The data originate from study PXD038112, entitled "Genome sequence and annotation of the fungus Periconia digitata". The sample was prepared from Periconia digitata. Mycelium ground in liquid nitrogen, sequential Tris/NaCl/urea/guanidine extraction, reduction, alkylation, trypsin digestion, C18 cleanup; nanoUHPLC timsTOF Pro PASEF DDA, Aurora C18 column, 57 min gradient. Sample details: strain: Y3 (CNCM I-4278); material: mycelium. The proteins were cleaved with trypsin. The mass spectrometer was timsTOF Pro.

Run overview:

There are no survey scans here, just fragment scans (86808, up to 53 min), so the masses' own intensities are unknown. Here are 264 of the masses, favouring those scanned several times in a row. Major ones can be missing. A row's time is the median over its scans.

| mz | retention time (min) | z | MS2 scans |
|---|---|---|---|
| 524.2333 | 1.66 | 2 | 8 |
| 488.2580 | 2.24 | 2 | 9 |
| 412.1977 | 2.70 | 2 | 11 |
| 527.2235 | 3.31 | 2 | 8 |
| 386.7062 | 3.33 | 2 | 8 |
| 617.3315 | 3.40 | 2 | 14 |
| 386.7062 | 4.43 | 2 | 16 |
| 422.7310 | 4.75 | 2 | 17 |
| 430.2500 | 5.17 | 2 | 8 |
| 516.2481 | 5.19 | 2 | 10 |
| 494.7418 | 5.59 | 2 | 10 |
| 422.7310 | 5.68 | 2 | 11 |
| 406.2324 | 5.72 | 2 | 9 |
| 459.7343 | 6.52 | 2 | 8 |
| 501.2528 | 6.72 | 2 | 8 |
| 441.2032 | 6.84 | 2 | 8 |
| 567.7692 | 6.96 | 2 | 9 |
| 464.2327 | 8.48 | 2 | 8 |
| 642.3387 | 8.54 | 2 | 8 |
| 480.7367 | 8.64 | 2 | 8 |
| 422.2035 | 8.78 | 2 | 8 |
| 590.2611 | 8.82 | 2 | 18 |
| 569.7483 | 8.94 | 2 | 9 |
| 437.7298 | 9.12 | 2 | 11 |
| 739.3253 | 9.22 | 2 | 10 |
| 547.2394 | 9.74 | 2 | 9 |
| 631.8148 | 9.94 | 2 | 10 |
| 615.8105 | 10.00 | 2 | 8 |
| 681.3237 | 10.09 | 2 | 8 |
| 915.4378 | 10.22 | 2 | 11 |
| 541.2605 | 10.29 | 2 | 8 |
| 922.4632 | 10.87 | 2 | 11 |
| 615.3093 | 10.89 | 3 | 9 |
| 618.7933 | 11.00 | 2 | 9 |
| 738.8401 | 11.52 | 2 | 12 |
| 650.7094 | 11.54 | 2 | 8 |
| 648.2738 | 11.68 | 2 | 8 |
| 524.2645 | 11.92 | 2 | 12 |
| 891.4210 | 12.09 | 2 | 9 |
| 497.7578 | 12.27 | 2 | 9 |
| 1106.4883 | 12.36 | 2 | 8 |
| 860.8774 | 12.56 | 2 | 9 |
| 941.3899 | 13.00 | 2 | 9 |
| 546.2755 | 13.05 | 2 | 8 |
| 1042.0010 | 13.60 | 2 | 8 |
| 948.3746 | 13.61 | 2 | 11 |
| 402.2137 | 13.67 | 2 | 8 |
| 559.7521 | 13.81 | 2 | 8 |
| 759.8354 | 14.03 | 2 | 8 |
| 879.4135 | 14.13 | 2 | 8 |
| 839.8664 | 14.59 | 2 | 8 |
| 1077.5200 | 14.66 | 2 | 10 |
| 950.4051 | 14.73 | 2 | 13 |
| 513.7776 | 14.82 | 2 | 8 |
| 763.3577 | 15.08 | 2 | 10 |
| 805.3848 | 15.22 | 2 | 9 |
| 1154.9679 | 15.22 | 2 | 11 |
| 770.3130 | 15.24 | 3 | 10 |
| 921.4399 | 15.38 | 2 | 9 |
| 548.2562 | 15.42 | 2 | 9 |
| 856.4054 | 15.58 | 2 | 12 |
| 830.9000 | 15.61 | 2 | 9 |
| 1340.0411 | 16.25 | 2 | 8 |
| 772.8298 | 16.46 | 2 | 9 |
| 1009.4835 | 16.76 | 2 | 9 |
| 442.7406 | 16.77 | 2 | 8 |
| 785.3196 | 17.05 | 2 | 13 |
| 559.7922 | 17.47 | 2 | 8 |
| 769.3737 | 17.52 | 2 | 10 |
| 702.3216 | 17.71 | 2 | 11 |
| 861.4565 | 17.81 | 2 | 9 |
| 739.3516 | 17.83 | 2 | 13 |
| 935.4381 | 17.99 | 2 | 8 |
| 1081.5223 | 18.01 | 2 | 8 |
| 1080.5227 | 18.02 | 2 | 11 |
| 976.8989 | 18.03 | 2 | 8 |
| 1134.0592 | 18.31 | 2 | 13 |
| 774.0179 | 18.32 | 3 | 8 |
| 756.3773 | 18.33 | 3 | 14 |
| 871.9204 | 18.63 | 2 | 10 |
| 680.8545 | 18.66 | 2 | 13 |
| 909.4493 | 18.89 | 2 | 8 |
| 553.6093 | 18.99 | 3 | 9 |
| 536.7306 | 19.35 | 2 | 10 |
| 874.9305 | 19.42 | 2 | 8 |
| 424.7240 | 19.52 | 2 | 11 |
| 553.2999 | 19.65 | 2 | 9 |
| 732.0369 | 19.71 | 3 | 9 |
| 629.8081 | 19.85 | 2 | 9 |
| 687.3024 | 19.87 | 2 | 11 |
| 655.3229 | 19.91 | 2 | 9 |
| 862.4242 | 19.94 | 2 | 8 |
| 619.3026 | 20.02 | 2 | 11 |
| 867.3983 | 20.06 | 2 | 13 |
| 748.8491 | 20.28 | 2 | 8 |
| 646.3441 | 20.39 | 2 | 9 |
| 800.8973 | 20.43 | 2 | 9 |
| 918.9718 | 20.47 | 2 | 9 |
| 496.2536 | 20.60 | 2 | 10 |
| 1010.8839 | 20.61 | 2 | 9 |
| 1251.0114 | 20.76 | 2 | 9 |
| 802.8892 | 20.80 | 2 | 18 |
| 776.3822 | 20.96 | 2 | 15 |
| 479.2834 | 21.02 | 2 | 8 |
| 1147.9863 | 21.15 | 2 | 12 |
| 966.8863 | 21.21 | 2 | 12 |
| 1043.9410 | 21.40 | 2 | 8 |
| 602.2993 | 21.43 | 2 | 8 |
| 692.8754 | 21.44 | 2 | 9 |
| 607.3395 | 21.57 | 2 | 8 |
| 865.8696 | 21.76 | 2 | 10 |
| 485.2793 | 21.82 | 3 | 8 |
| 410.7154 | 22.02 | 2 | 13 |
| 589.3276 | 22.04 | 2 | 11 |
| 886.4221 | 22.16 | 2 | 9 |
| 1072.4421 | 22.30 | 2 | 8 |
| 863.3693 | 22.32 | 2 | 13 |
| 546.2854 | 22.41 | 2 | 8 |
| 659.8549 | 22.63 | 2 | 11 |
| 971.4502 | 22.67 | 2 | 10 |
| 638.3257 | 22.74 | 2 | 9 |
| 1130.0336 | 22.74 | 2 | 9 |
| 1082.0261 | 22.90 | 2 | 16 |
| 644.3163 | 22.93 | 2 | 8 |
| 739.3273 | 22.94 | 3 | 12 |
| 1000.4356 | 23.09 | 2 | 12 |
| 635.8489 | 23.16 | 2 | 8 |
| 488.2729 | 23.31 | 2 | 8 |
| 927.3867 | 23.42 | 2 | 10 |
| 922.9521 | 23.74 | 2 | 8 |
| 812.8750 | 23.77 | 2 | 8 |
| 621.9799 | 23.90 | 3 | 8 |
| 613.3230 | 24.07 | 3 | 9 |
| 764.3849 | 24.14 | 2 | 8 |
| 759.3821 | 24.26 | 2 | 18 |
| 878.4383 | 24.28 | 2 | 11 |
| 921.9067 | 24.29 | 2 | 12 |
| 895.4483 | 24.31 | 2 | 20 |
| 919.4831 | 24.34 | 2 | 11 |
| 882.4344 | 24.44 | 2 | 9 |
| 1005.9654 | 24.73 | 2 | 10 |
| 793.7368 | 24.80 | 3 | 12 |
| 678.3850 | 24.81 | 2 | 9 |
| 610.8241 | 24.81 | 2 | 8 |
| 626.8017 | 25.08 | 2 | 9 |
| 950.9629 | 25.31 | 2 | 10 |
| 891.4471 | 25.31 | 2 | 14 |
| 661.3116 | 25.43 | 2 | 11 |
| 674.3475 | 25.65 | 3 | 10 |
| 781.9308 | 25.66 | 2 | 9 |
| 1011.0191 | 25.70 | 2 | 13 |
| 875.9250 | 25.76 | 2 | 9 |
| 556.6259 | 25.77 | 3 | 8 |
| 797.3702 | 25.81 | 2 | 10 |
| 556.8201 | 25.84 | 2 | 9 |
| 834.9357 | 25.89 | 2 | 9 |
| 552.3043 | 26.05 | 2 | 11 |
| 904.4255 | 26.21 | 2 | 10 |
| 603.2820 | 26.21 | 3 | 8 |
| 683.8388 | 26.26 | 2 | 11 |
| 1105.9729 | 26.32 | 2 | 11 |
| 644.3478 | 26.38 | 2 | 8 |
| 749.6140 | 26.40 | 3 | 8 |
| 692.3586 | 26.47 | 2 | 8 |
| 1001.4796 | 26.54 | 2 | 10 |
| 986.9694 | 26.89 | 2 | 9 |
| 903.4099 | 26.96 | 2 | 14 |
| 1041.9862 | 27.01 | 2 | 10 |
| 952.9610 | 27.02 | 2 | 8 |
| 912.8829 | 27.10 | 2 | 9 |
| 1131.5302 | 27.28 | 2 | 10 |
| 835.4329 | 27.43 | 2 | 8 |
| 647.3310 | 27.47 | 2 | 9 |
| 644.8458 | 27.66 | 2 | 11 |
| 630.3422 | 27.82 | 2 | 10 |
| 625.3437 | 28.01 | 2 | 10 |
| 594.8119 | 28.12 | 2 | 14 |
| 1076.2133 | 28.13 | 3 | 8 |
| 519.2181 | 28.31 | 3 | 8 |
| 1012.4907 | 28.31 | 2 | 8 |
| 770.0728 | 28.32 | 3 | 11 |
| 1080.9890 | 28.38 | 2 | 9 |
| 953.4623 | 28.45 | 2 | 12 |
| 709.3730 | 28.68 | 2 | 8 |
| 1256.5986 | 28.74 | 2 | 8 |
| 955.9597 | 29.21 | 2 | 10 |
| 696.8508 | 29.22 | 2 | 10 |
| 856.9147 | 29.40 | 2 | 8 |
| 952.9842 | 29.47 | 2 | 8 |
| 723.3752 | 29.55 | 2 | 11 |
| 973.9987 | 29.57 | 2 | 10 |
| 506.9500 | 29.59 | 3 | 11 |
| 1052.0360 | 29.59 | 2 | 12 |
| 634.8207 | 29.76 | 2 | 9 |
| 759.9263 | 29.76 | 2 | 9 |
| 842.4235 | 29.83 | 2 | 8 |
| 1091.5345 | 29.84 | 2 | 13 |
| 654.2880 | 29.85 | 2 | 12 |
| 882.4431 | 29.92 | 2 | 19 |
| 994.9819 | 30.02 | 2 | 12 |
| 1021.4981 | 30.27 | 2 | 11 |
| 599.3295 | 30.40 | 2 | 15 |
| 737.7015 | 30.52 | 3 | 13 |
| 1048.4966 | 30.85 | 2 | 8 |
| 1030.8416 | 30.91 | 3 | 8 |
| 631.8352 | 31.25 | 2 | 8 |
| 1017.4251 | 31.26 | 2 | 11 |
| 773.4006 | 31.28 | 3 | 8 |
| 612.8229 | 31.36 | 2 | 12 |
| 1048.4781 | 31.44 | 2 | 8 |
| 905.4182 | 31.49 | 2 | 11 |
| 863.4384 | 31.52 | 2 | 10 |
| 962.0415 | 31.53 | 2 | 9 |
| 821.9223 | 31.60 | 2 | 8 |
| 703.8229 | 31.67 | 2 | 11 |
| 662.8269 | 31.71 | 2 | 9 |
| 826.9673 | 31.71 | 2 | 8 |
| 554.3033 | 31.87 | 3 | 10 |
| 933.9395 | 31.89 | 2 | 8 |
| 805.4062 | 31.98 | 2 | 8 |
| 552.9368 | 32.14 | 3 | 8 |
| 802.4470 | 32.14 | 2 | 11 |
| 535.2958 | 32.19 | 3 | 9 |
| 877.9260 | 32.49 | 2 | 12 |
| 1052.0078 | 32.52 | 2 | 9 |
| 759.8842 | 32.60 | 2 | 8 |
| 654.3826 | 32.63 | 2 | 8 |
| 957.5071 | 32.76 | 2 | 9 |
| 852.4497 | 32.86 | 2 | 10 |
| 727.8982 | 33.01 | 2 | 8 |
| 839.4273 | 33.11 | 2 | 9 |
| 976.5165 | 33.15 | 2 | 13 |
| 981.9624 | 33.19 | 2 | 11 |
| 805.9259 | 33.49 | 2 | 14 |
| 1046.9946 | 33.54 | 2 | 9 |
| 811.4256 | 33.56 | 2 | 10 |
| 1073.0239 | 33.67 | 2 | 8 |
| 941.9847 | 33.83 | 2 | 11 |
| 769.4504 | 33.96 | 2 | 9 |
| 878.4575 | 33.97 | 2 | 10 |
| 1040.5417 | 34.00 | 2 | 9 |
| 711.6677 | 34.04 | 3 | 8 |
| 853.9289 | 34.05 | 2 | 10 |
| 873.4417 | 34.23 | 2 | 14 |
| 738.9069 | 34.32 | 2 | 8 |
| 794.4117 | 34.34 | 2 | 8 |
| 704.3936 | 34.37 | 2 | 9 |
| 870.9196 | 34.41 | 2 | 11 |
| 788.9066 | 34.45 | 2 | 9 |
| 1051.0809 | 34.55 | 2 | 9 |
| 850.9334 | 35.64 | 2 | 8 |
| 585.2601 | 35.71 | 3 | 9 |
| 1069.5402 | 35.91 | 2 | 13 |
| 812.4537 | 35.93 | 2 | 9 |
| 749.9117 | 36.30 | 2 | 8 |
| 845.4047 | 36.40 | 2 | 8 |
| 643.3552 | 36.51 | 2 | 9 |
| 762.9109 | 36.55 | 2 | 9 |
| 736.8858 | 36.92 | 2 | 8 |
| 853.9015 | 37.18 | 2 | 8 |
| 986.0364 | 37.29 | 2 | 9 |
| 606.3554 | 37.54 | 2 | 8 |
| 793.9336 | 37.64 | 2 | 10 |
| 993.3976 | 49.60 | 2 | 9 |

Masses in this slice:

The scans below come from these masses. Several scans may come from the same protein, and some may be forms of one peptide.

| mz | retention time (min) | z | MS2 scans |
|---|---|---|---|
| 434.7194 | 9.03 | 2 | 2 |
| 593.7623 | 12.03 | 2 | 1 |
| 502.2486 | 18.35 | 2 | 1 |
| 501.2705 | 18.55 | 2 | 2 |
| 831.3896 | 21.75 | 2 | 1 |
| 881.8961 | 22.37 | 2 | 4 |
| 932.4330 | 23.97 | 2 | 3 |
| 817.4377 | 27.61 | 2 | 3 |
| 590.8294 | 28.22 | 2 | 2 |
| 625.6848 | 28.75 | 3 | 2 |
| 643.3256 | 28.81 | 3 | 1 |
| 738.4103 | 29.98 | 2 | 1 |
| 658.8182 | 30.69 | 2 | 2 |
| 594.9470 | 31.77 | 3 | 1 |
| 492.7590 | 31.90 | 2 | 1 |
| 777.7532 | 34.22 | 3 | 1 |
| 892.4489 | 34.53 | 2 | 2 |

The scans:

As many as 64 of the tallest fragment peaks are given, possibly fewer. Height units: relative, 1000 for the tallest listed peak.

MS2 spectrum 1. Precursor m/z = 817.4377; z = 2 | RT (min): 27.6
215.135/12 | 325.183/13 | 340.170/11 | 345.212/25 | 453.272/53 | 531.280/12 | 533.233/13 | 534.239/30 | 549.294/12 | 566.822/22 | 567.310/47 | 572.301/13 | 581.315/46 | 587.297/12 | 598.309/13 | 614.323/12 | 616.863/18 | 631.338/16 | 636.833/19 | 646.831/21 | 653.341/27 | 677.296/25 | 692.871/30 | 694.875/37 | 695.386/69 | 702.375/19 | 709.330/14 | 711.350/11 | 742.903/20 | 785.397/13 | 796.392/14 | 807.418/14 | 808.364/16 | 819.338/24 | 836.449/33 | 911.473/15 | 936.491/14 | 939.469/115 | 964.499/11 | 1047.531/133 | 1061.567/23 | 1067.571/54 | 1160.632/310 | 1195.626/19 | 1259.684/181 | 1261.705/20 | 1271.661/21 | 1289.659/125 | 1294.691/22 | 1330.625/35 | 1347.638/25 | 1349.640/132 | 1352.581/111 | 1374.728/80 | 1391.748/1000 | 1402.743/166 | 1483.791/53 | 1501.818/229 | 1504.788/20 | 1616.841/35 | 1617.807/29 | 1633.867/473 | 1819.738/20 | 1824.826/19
Likeliest peptide: EIPVQKPGPDEVLVN
P(correct): 0.98
Runners-up: nothing close
From: alcohol dehydrogenase (PDIGIT_LOCUS2029, A0A9W4U311)
Labelled peaks: 1391.748 [y13+]; 1633.867 [p+]; 1501.818 [b14+]; 1402.743 [b13+]; 1289.659 [b12+]; 939.469 [y9+]; 1374.728 [y13-NH3+]; 1067.571 [y10+]; 1483.791 [b14-H2O+]; 567.310 [b5+]; 692.871 [b13-H2O++]; 345.212 [y3+]; 1061.567 [b10+]; 1294.691 [y12+]; 1271.661 [b12-H2O+]; 742.903 [b14-NH3++]; 1195.626 [y11+]; 636.833 [b12-NH3++]; 598.309 [y11++]; 325.183 [PVQ internal]; 785.397 [y7+]; 215.135 [a2+]; 531.280 [b10++]; 587.297 [b11-NH3++]; 549.294 [b5-H2O+]

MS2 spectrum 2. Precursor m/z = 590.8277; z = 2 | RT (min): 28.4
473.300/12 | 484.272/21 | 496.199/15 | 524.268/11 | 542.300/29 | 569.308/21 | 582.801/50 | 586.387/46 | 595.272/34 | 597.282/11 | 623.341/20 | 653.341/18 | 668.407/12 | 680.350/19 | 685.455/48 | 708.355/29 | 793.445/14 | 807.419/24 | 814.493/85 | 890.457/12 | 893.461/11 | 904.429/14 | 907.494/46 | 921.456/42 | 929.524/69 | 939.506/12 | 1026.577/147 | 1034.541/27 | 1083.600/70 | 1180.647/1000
Likeliest peptide: PGPDEVLVNIK
P(correct): 0.99
Runners-up: nothing close
From: alcohol dehydrogenase (PDIGIT_LOCUS2029, A0A9W4U311)
Labelled peaks: 1180.647 [p+]; 1026.577 [y9+]; 814.493 [y7+]; 1083.600 [y10+]; 929.524 [y8+]; 685.455 [y6+]; 586.387 [y5+]; 921.456 [b9+]; 595.272 [b6+]; 542.300 [y10++]; 708.355 [b7+]; 1034.541 [b10+]; 807.419 [b8+]; 653.341 [PDEVLV internal]; 496.199 [b5+]; 904.429 [b9-NH3+]; 473.300 [y4+]; 893.461 [a9+]

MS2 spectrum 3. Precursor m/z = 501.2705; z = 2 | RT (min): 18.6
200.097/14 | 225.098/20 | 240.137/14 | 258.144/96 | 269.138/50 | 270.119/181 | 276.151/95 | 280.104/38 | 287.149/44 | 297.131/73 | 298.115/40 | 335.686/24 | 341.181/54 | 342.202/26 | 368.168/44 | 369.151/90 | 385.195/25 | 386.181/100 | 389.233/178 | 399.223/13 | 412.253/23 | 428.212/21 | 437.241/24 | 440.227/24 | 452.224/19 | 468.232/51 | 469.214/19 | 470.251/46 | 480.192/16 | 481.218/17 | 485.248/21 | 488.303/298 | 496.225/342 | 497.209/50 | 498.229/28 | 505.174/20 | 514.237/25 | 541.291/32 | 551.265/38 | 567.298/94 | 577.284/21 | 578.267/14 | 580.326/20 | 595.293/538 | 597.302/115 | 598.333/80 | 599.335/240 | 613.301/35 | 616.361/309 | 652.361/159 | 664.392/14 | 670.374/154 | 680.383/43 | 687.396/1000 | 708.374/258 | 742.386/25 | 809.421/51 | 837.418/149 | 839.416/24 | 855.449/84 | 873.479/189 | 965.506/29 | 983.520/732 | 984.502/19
Likeliest peptide: QWAQVIEK
P(correct): 0.99
Runners-up: nothing close
From: alcohol dehydrogenase (PDIGIT_LOCUS2029, A0A9W4U311)
Labelled peaks: 687.396 [y6+]; 595.293 [b5-H2O+]; 496.225 [b4-H2O+]; 616.361 [y5+]; 488.303 [y4+]; 708.374 [b6-H2O+]; 599.335 [y5-NH3+]; 873.479 [y7+]; 389.233 [y3+]; 670.374 [y6-NH3+]; 837.418 [b7-H2O+]; 386.181 [b3+]; 258.144 [y2-H2O+]; 276.151 [y2+]; 369.151 [b3-NH3+]; 855.449 [b7+]; 297.131 [b2-H2O+]; 497.209 [b4-NH3+]; 368.168 [b3-H2O+]; 287.149 [a2+]; 298.115 [b2-NH3+]; 613.301 [b5+]; 342.202 [VIE internal]; 514.237 [b4+]; 335.686 [y6-NH3++]; 437.241 [y7++]; 412.253 [AQVI internal]; 485.248 [WAQV internal]

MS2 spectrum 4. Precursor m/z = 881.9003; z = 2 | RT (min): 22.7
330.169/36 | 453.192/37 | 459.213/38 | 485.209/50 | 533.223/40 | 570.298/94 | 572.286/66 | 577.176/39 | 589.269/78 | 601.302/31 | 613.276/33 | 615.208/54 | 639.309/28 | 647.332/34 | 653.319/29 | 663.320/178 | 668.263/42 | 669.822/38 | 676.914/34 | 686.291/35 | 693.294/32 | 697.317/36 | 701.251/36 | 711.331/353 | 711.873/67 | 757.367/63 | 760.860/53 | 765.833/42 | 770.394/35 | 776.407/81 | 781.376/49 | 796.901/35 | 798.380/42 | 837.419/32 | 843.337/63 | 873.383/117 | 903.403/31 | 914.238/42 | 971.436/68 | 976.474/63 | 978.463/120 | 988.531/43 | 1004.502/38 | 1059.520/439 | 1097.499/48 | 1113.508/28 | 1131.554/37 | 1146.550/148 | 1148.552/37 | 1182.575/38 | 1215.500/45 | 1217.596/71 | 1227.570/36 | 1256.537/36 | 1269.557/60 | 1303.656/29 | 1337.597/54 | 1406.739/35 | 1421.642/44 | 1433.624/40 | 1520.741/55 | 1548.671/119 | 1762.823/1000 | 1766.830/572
Likeliest peptide: TIDESASPDAIQTVC(cam)R
P(correct): 0.90
Runners-up: nothing close
From: ferric-chelate reductase (NADPH) (PDIGIT_LOCUS12395, A0A9W4XP79)
Labelled peaks: 1762.823 [p+]; 1059.520 [y9+]; 663.320 [y5+]; 1146.550 [y10+]; 1548.671 [y14+]; 776.407 [y6+]; 1217.596 [y11+]; 765.833 [y14-H2O++]; 459.213 [b4+]; 330.169 [b3+]; 686.291 [b7-H2O+]

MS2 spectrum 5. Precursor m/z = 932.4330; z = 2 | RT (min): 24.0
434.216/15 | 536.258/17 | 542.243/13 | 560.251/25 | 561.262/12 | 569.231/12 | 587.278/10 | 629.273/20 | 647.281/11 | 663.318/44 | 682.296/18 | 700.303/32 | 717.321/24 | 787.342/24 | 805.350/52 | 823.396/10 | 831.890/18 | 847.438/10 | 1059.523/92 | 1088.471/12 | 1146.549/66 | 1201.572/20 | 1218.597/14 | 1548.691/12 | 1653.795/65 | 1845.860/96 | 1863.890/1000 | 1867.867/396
Compared with scan 4, the neutral mass is about 101.07 Da heavier. Shared peaks include that scan's y5+, y9+, y10+ and y14+.
Likeliest peptide: TTIDESASPDAIQTVC(cam)R
P(correct): 0.99
Runners-up: nothing close
From: ferric-chelate reductase (NADPH) (PDIGIT_LOCUS12395, A0A9W4XP79)
Labelled peaks: 1059.523 [y9+]; 1146.549 [y10+]; 805.350 [b8+]; 663.318 [y5+]; 700.303 [b7-H2O+]; 560.251 [b5+]; 717.321 [y13++]; 787.342 [b8-H2O+]; 629.273 [b6-H2O+]; 434.216 [y3+]; 542.243 [b5-H2O+]; 1088.471 [b11+]; 1548.691 [y14+]; 647.281 [b6+]; 847.438 [y7+]

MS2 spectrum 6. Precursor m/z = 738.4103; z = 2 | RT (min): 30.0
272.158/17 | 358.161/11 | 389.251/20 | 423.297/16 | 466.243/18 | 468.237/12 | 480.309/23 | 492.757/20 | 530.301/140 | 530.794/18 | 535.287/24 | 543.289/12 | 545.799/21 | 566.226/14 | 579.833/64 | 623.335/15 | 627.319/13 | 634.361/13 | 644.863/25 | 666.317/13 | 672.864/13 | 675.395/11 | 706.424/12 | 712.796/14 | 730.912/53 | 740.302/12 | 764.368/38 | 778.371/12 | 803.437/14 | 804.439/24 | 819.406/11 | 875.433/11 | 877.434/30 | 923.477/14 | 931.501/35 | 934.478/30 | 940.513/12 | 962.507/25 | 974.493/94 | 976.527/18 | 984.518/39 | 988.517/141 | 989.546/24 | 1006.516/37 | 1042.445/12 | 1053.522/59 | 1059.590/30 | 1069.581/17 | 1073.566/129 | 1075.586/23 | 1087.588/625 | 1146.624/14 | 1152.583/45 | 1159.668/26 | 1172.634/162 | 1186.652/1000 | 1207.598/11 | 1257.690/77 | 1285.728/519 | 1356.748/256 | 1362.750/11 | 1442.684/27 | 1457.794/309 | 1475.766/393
Likeliest peptide: LPLVGGHEGAGVVVAT
P(correct): 0.99
Runners-up: nothing close
From: alcohol dehydrogenase (PDIGIT_LOCUS2029, A0A9W4U311)
Labelled peaks: 1186.652 [b13+]; 1087.588 [b12+]; 1285.728 [b14+]; 1356.748 [b15+]; 988.517 [b11+]; 1053.522 [y12+]; 1152.583 [y13+]; 931.501 [b10+]; 1059.590 [a12+]; 535.287 [b12-H2O++]; 480.309 [b5+]; 1069.581 [b12-H2O+]; 272.158 [y3-H2O+]; 423.297 [b4+]; 803.437 [b8+]; 672.864 [y15-H2O++]; 634.361 [b14-H2O++]; 1362.750 [y15+]

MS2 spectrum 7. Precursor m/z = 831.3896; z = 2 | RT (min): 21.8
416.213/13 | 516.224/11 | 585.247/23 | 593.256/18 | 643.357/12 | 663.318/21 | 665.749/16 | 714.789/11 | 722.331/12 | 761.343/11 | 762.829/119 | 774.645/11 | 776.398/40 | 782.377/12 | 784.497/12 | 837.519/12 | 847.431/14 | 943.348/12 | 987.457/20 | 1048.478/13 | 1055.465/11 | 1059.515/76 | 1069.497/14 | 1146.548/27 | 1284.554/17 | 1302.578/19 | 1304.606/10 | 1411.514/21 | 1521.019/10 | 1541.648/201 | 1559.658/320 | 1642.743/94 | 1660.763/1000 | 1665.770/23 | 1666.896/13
Compared with scan 4, this peptide measures about 101.02 Da lighter. Recurring here: that scan's y5+, y6+, y9+ and y10+.
Likeliest peptide: IDESASPDAIQTVC(cam)R
P(correct): 0.90
Runners-up: nothing close
From: ferric-chelate reductase (NADPH) (PDIGIT_LOCUS12395, A0A9W4XP79)
Labelled peaks: 1059.515 [y9+]; 776.398 [y6+]; 1146.548 [y10+]; 585.247 [b6-H2O+]; 663.318 [y5+]; 847.431 [y7+]; 516.224 [b5+]; 1304.606 [y12+]

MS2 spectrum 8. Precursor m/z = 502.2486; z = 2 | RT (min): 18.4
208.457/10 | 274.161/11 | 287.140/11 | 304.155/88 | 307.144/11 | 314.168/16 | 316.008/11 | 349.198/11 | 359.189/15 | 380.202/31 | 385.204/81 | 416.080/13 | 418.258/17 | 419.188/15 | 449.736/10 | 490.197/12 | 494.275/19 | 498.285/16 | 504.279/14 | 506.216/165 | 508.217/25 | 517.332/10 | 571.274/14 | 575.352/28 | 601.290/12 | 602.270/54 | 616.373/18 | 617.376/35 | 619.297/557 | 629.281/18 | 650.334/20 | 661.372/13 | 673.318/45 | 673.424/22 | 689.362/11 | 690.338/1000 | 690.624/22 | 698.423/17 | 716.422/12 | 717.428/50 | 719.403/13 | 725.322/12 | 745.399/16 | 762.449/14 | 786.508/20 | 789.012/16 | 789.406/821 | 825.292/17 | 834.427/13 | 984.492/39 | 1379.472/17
Likeliest peptide: DVVALSDER
P(correct): 0.99
Runners-up: nothing close
From: ferric-chelate reductase (NADPH) (PDIGIT_LOCUS12395, A0A9W4XP79)
Labelled peaks: 690.338 [y6+]; 789.406 [y7+]; 619.297 [y5+]; 506.216 [y4+]; 304.155 [y2+]; 385.204 [b4+]; 602.270 [y5-NH3+]; 673.318 [y6-NH3+]; 314.168 [b3+]; 498.285 [b5+]; 419.188 [y3+]; 601.290 [y5-H2O+]

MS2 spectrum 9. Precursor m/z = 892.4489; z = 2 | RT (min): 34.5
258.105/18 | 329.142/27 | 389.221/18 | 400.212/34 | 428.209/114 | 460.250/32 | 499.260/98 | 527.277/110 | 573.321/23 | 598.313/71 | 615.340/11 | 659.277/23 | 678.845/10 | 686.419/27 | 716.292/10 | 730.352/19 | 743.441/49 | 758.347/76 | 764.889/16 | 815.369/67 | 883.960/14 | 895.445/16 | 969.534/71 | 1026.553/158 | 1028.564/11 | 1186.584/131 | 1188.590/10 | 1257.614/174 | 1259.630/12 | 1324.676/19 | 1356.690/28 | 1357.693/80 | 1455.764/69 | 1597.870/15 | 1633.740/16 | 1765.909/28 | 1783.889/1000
Likeliest peptide: GEAAVVAC(cam)GPEGLLADVR
P(correct): 0.99
Runners-up: nothing close
From: ferric-chelate reductase (NADPH) (PDIGIT_LOCUS12395, A0A9W4XP79)
Labelled peaks: 1783.889 [p+]; 1257.614 [y12+]; 1026.553 [y10+]; 1186.584 [y11+]; 428.209 [b5+]; 527.277 [b6+]; 758.347 [b8+]; 969.534 [y9+]; 598.313 [b7+]; 1455.764 [y14+]; 815.369 [b9+]; 743.441 [y7+]; 460.250 [y4+]; 1356.690 [y13+]; 686.419 [y6+]; 329.142 [b4+]; 1324.676 [b14+]; 730.352 [a8+]; 258.105 [b3+]; 389.221 [y3+]; 678.845 [y13++]

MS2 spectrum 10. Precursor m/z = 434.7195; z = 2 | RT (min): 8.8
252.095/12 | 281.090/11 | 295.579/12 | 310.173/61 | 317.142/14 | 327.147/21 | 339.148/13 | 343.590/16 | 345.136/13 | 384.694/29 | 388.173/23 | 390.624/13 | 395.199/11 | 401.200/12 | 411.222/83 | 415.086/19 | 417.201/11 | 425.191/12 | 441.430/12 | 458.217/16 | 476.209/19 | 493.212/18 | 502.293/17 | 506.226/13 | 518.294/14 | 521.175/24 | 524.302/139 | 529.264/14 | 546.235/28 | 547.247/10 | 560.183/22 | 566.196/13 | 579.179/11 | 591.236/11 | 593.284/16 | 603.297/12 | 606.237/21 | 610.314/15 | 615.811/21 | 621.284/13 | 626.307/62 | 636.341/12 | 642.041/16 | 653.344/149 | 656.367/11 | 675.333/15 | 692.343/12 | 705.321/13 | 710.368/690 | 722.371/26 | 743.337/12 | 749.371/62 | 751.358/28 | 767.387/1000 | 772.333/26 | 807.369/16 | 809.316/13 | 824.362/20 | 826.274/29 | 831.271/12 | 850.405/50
Likeliest peptide: TGGEITYK
P(correct): 0.99
Runners-up: nothing close
From: alcohol dehydrogenase (PDIGIT_LOCUS2029, A0A9W4U311)
Labelled peaks: 767.387 [y7+]; 710.368 [y6+]; 653.344 [y5+]; 524.302 [y4+]; 411.222 [y3+]; 749.371 [y7-H2O+]; 310.173 [y2+]; 458.217 [b5+]; 317.142 [a4+]; 345.136 [b4+]; 401.200 [GEIT internal]

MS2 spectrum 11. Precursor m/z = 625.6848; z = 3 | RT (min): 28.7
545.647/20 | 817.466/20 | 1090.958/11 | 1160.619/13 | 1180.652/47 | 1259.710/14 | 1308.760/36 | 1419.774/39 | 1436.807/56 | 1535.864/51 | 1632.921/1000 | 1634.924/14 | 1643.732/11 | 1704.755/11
Relative to scan 1, this peptide measures about 241.17 Da heavier. Moved by the same mass: that scan's y9+ to 1180.652 (y11+ here), y10+ to 1308.760 (y12+ here), y11+ to 1436.807 (y13+ here), y12+ to 1535.864 (y14+ here), y13+ to 1632.921 (y15+ here).
Likeliest peptide: EIPVQKPGPDEVLVNIK
P(correct): 0.90
Runners-up: nothing close
From: alcohol dehydrogenase (PDIGIT_LOCUS2029, A0A9W4U311)
Labelled peaks: 1632.921 [y15+]; 1436.807 [y13+]; 1535.864 [y14+]; 1180.652 [y11+]; 1419.774 [y13-NH3+]; 1308.760 [y12+]

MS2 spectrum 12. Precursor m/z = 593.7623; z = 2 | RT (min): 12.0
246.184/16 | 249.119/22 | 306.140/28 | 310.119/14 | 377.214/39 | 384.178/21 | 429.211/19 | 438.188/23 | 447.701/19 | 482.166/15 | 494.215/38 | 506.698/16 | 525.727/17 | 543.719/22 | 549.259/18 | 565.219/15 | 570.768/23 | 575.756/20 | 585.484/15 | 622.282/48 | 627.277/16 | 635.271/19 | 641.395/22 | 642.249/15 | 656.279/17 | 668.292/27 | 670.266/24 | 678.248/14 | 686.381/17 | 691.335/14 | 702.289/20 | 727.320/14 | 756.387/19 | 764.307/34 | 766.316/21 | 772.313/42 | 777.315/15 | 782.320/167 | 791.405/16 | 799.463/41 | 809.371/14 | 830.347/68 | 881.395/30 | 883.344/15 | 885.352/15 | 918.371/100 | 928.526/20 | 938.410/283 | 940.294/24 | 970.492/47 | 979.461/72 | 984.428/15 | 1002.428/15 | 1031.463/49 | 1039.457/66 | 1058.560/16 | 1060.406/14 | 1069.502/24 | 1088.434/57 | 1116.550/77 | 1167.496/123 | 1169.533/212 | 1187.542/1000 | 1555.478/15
Likeliest peptide: FTGVC(cam)HTDLH
P(correct): 0.99
Runners-up: nothing close
From: alcohol dehydrogenase (PDIGIT_LOCUS2029, A0A9W4U311)
Labelled peaks: 938.410 [y8+]; 782.320 [y6+]; 918.371 [b8+]; 1039.457 [y9+]; 1031.463 [b9+]; 622.282 [y5+]; 764.307 [y6-H2O+]; 881.395 [y7+]; 306.140 [b3+]; 249.119 [b2+]; 384.178 [y3+]; 702.289 [b6+]

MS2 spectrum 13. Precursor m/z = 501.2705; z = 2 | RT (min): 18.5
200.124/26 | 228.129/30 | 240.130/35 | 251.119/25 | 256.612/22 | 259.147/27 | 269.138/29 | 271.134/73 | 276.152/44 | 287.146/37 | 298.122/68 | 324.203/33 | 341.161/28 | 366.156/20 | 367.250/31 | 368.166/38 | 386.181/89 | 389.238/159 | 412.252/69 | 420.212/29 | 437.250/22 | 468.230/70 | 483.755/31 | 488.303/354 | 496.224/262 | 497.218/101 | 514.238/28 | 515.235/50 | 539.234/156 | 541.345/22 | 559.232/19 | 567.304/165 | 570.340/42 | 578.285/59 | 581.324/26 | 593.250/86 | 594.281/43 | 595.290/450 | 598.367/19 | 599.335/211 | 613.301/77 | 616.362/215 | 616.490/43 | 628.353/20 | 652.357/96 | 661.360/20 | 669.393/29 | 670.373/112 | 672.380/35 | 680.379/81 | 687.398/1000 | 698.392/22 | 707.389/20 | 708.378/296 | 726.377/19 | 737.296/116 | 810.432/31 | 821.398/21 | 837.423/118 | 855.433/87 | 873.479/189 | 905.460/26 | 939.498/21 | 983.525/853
Same precursor as scan 3 and at about the same time. The peaks in common include scan 3's b7+, y2+, y3+, y4+, y5+, y6+, y7+ and y7++.
Likeliest peptide: QWAQVIEK
P(correct): 0.99
Runners-up: nothing close
From: alcohol dehydrogenase (PDIGIT_LOCUS2029, A0A9W4U311)
Labelled peaks: 687.398 [y6+]; 595.290 [b5-H2O+]; 488.303 [y4+]; 708.378 [b6-H2O+]; 496.224 [b4-H2O+]; 616.362 [y5+]; 599.335 [y5-NH3+]; 873.479 [y7+]; 389.238 [y3+]; 837.423 [b7-H2O+]; 670.373 [y6-NH3+]; 497.218 [b4-NH3+]; 386.181 [b3+]; 855.433 [b7+]; 613.301 [b5+]; 412.252 [AQVI internal]; 298.122 [b2-NH3+]; 276.152 [y2+]; 368.166 [b3-H2O+]; 287.146 [a2+]; 669.393 [y6-H2O+]; 514.238 [b4+]; 437.250 [y7++]

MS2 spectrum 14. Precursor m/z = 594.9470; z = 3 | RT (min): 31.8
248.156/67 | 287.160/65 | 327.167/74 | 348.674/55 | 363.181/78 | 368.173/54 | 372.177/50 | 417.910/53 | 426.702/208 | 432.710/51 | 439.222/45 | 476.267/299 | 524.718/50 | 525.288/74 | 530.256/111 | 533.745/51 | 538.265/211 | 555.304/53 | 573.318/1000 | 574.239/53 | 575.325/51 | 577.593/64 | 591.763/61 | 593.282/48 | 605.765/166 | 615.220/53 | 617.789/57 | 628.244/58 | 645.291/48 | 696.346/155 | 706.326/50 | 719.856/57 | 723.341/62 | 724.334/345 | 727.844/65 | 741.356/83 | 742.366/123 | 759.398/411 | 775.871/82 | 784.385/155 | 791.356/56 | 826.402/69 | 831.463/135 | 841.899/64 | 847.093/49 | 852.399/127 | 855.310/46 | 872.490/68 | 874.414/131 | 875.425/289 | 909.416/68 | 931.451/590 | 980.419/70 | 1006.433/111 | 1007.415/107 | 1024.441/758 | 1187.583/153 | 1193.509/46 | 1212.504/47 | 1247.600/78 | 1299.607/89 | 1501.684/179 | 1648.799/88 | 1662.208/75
Likeliest peptide: TDLHAWQGDWPLDTK
P(correct): 0.99
Runners-up: nothing close
From: alcohol dehydrogenase (PDIGIT_LOCUS2029, A0A9W4U311)
Labelled peaks: 573.318 [y5+]; 1024.441 [b9+]; 931.451 [y8+]; 759.398 [y6+]; 724.334 [b6+]; 476.267 [y4+]; 538.265 [b5+]; 426.702 [b7++]; 605.765 [b10++]; 696.346 [a6+]; 874.414 [y7+]; 852.399 [b7+]; 742.366 [y6-NH3+]; 1006.433 [b9-H2O+]; 530.256 [y9++]; 1007.415 [b9-NH3+]; 1299.607 [y11-NH3+]; 363.181 [y3+]; 909.416 [b8+]; 248.156 [y2+]; 287.160 [y5++]; 555.304 [y5-H2O+]; 706.326 [b6-H2O+]; 645.291 [b11-H2O++]; 1193.509 [b10-NH3+]

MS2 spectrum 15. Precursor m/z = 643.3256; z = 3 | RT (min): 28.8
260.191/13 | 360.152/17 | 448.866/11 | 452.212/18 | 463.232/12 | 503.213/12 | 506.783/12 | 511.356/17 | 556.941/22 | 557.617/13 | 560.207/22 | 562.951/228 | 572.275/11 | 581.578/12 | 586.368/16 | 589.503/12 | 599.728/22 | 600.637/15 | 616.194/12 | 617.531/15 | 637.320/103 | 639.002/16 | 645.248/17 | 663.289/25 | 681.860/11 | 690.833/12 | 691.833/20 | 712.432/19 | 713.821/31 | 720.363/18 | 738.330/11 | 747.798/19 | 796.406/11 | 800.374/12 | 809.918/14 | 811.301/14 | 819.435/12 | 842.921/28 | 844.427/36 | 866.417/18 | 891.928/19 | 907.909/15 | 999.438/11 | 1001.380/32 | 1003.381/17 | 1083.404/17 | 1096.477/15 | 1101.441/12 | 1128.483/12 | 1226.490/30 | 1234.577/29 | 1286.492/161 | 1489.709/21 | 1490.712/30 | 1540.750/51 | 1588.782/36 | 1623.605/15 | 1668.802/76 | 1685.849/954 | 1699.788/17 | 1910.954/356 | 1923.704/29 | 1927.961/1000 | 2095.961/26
Likeliest peptide: unknown

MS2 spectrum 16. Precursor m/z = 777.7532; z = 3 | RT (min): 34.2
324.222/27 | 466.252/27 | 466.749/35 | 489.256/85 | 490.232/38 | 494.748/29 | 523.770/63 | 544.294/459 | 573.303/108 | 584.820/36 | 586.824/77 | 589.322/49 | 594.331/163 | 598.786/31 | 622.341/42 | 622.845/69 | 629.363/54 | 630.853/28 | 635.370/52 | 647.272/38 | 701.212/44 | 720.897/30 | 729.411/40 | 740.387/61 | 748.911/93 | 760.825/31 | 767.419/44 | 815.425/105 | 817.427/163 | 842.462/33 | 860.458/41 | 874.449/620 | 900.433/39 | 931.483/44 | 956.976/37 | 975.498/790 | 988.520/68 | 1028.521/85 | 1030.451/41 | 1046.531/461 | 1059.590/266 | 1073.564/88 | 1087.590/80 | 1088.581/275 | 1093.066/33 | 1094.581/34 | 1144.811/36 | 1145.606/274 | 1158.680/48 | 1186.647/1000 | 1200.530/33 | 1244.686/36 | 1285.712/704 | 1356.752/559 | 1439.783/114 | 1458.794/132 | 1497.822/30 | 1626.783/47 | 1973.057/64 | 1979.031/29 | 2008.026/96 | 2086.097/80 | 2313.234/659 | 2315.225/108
Against scan 6, this peptide measures about 855.43 Da heavier. Recurring here: that scan's b10+, b11+, b12+, b13+, b14+ and b15+. Moved by the same mass: that scan's y13+ to 2008.026 (y21+ here).
Likeliest peptide: LPLVGGHEGAGVVVATGDLVEDVK
P(correct): 0.99
Runners-up: nothing close
From: alcohol dehydrogenase (PDIGIT_LOCUS2029, A0A9W4U311)
Labelled peaks: 1186.647 [b13+]; 975.498 [y9+]; 1285.712 [b14+]; 874.449 [y8+]; 1356.752 [b15+]; 1046.531 [y10+]; 544.294 [b12++]; 1145.606 [y11+]; 1059.590 [a12+]; 817.427 [y7+]; 1439.783 [b16-H2O+]; 573.303 [y11++]; 815.425 [b18++]; 2008.026 [y21+]; 748.911 [b17-H2O++]; 1028.521 [y10-H2O+]; 2086.097 [b22+]; 1087.590 [b12+]; 622.845 [y12++]; 988.520 [b11+]; 523.770 [y10++]; 589.322 [y5+]; 931.483 [b10+]; 860.458 [b9+]; 729.411 [b16++]; 1244.686 [y12+]; 584.820 [b13-H2O++]; 842.462 [b9-H2O+]; 1093.066 [b23++]; 466.252 [b10++]; 324.222 [b3+]

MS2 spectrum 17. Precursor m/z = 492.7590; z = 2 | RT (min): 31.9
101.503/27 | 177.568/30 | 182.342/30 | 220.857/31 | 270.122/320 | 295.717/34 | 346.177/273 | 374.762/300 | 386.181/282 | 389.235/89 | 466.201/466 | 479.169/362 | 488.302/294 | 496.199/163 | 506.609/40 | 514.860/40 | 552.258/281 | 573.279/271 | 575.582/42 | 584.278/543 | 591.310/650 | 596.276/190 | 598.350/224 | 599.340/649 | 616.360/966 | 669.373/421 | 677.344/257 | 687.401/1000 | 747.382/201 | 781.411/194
Compared with scan 3, the neutral mass is about 17.02 Da lighter. Recurring here: that scan's y3+, y4+, y5+ and y6+. Shifted by that mass: that scan's b5+ to 596.276.
Likeliest peptide: (pyro)-QWAQVIEK
P(correct): 0.98
Runners-up: nothing close
From: alcohol dehydrogenase (PDIGIT_LOCUS2029, A0A9W4U311)
Labelled peaks: 687.401 [y6+]; 616.360 [y5+]; 270.122 [a2+]; 488.302 [y4+]; 386.181 [WAQ internal]; 598.350 [y5-H2O+]; 596.276 [b5+]; 389.235 [y3+]

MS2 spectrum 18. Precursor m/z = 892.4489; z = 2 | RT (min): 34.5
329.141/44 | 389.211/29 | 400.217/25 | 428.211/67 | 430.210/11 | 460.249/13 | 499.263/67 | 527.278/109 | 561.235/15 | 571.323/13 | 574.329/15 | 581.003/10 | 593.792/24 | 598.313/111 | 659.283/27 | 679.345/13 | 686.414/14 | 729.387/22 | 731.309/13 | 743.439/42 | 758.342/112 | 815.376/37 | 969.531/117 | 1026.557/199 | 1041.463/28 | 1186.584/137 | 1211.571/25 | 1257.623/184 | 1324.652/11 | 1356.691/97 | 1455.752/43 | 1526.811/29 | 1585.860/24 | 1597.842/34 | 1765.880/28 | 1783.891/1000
The same precursor as scan 9 and at about the same time. Recurring here: scan 9's y6+, y7+, y9+, y10+, y11+, y12+, y13+ and y14+.
Likeliest peptide: GEAAVVAC(cam)GPEGLLADVR
P(correct): 0.99
Runners-up: nothing close
From: ferric-chelate reductase (NADPH) (PDIGIT_LOCUS12395, A0A9W4XP79)
Labelled peaks: 1783.891 [p+]; 1026.557 [y10+]; 1257.623 [y12+]; 1186.584 [y11+]; 969.531 [y9+]; 758.342 [b8+]; 598.313 [b7+]; 527.278 [b6+]; 1356.691 [y13+]; 428.211 [b5+]; 329.141 [b4+]; 1455.752 [y14+]; 743.439 [y7+]; 815.376 [b9+]; 1597.842 [y16+]; 1526.811 [y15+]; 389.211 [y3+]; 1041.463 [b11+]; 400.217 [a5+]; 1211.571 [b13+]; 593.792 [y11++]; 686.414 [y6+]; 460.249 [y4+]; 1324.652 [b14+]; 430.210 [VVAC(cam) internal]

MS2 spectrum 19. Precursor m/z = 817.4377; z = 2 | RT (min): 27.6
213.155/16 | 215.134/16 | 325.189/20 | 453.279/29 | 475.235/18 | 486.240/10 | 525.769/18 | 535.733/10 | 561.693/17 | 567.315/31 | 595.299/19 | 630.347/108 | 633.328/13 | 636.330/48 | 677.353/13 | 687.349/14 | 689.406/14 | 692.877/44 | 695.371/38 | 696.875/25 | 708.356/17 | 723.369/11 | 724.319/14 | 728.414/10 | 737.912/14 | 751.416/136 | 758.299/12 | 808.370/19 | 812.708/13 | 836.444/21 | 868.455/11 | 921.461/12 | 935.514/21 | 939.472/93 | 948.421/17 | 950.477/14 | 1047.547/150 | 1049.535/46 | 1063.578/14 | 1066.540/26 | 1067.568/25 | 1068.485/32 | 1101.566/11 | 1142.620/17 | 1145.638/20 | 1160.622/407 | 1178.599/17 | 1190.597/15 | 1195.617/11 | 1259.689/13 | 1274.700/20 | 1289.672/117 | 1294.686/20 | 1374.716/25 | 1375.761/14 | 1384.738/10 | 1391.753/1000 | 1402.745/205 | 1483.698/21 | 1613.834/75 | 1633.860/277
The same precursor as scan 1 and at about the same time. The peaks in common include scan 1's b5+, b12+, b13+, y9+, y10+, y11+, y12+ and y13+.
Likeliest peptide: EIPVQKPGPDEVLVN
P(correct): 0.99
Runners-up: nothing close
From: alcohol dehydrogenase (PDIGIT_LOCUS2029, A0A9W4U311)
Labelled peaks: 1391.753 [y13+]; 1633.860 [p+]; 1402.745 [b13+]; 751.416 [b14++]; 1289.672 [b12+]; 939.472 [y9+]; 636.330 [b12-H2O++]; 692.877 [b13-H2O++]; 567.315 [b5+]; 453.279 [PVQK internal]; 1374.716 [y13-NH3+]; 1067.568 [y10+]; 1294.686 [y12+]; 525.769 [y10-NH3++]; 1178.599 [y11-NH3+]; 215.134 [a2+]; 1190.597 [b11+]; 921.461 [y9-H2O+]; 1195.617 [y11+]; 1384.738 [b13-H2O+]

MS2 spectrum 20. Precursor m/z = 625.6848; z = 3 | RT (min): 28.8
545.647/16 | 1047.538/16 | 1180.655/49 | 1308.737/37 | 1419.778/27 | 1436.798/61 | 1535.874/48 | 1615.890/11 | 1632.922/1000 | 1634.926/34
Same precursor as scan 11 and at about the same time. The peaks in common include that scan's y11+, y12+, y13+, y14+ and y15+.
Likeliest peptide: EIPVQKPGPDEVLVNIK
P(correct): 0.90
Runners-up: nothing close
From: alcohol dehydrogenase (PDIGIT_LOCUS2029, A0A9W4U311)
Labelled peaks: 1632.922 [y15+]; 1436.798 [y13+]; 1180.655 [y11+]; 1535.874 [y14+]; 1308.737 [y12+]; 1419.778 [y13-NH3+]; 1615.890 [b15+]

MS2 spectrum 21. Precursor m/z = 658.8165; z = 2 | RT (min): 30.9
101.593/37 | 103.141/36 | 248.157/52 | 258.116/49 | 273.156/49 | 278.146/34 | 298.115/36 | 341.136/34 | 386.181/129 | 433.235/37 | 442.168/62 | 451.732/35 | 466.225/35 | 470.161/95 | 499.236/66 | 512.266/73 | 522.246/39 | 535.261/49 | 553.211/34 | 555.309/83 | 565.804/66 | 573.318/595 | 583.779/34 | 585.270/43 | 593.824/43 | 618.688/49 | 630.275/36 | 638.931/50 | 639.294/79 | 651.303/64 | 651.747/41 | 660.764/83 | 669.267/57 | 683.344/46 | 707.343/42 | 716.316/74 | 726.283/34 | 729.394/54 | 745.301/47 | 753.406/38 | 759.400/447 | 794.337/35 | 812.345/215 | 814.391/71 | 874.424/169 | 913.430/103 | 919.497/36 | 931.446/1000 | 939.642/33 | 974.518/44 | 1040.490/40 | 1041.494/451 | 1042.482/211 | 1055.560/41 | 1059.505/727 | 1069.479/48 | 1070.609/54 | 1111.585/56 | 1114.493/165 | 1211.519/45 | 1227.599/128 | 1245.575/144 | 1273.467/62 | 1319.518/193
Against scan 14, this peptide measures about 466.20 Da lighter. Shared peaks include that scan's y2+, y5+, y6+, y7+ and y8+.
Likeliest peptide: AWQGDWPLDTK
P(correct): 0.99
Runners-up: nothing close
From: alcohol dehydrogenase (PDIGIT_LOCUS2029, A0A9W4U311)
Labelled peaks: 931.446 [y8+]; 1059.505 [y9+]; 573.318 [y5+]; 1041.494 [y9-H2O+]; 759.400 [y6+]; 1042.482 [y9-NH3+]; 874.424 [y7+]; 1245.575 [y10+]; 386.181 [b3+]; 913.430 [y8-H2O+]; 555.309 [y5-H2O+]; 248.157 [y2+]; 1069.479 [b9+]; 466.225 [y8++]; 726.283 [b6-H2O+]

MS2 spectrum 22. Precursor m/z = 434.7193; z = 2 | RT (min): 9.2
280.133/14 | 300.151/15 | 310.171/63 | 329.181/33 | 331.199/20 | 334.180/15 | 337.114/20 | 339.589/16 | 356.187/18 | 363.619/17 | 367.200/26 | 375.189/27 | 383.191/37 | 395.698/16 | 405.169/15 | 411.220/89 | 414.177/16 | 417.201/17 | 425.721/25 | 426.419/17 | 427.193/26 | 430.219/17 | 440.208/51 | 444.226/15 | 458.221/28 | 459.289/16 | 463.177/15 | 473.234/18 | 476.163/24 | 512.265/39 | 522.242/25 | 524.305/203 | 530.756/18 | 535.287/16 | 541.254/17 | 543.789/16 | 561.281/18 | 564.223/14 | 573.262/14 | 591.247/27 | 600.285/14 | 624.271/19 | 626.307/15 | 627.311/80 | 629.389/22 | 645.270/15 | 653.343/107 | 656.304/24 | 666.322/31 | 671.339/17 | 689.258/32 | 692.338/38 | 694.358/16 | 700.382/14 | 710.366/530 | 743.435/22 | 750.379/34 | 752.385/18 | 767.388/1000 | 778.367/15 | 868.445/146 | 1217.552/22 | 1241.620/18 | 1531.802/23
The same precursor as scan 10 and at about the same time. Recurring here: that scan's b5+, y2+, y3+, y4+, y5+, y6+ and y7+.
Likeliest peptide: TGGEITYK
P(correct): 0.99
Runners-up: nothing close
From: alcohol dehydrogenase (PDIGIT_LOCUS2029, A0A9W4U311)
Labelled peaks: 767.388 [y7+]; 710.366 [y6+]; 524.305 [y4+]; 653.343 [y5+]; 411.220 [y3+]; 310.171 [y2+]; 440.208 [b5-H2O+]; 458.221 [b5+]; 375.189 [y7-H2O++]; 541.254 [b6-H2O+]; 300.151 [GEI internal]

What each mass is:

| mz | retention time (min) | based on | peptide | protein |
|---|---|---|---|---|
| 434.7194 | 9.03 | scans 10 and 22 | TGGEITYK | alcohol dehydrogenase (A0A9W4U311) |
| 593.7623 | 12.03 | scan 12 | FTGVC(cam)HTDLH | alcohol dehydrogenase (A0A9W4U311) |
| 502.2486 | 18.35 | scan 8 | DVVALSDER | ferric-chelate reductase (NADPH) (A0A9W4XP79) |
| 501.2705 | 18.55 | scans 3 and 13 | QWAQVIEK | alcohol dehydrogenase (A0A9W4U311) |
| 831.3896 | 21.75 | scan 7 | IDESASPDAIQTVC(cam)R | ferric-chelate reductase (NADPH) (A0A9W4XP79) |
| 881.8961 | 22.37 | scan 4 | TIDESASPDAIQTVC(cam)R | ferric-chelate reductase (NADPH) (A0A9W4XP79) |
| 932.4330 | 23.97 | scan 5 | TTIDESASPDAIQTVC(cam)R | ferric-chelate reductase (NADPH) (A0A9W4XP79) |
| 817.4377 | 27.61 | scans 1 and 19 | EIPVQKPGPDEVLVN | alcohol dehydrogenase (A0A9W4U311) |
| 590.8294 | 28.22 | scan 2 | PGPDEVLVNIK | alcohol dehydrogenase (A0A9W4U311) |
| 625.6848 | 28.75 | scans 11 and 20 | EIPVQKPGPDEVLVNIK | alcohol dehydrogenase (A0A9W4U311) |
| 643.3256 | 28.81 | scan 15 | unassigned | - |
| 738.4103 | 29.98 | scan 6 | LPLVGGHEGAGVVVAT | alcohol dehydrogenase (A0A9W4U311) |
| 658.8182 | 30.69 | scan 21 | AWQGDWPLDTK | alcohol dehydrogenase (A0A9W4U311) |
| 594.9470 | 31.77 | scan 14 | TDLHAWQGDWPLDTK | alcohol dehydrogenase (A0A9W4U311) |
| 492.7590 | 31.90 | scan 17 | (pyro)-QWAQVIEK | alcohol dehydrogenase (A0A9W4U311) |
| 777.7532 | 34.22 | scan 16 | LPLVGGHEGAGVVVATGDLVEDVK | alcohol dehydrogenase (A0A9W4U311) |
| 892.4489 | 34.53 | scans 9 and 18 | GEAAVVAC(cam)GPEGLLADVR | ferric-chelate reductase (NADPH) (A0A9W4XP79) |

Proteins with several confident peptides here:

- Scans 1, 2, 3, 6, 10, 11, 12, 13, 14, 16, 17, 19, 20, 21 and 22: 10 peptides of alcohol dehydrogenase (PDIGIT_LOCUS2029, A0A9W4U311). These scans cover residues 9-86 of its 352 residues.
- Scans 4, 5, 7, 8, 9 and 18: 5 peptides of ferric-chelate reductase (NADPH) (PDIGIT_LOCUS12395, A0A9W4XP79). These scans cover residues 593-609, 672-689 and 691-699 of its 719 residues.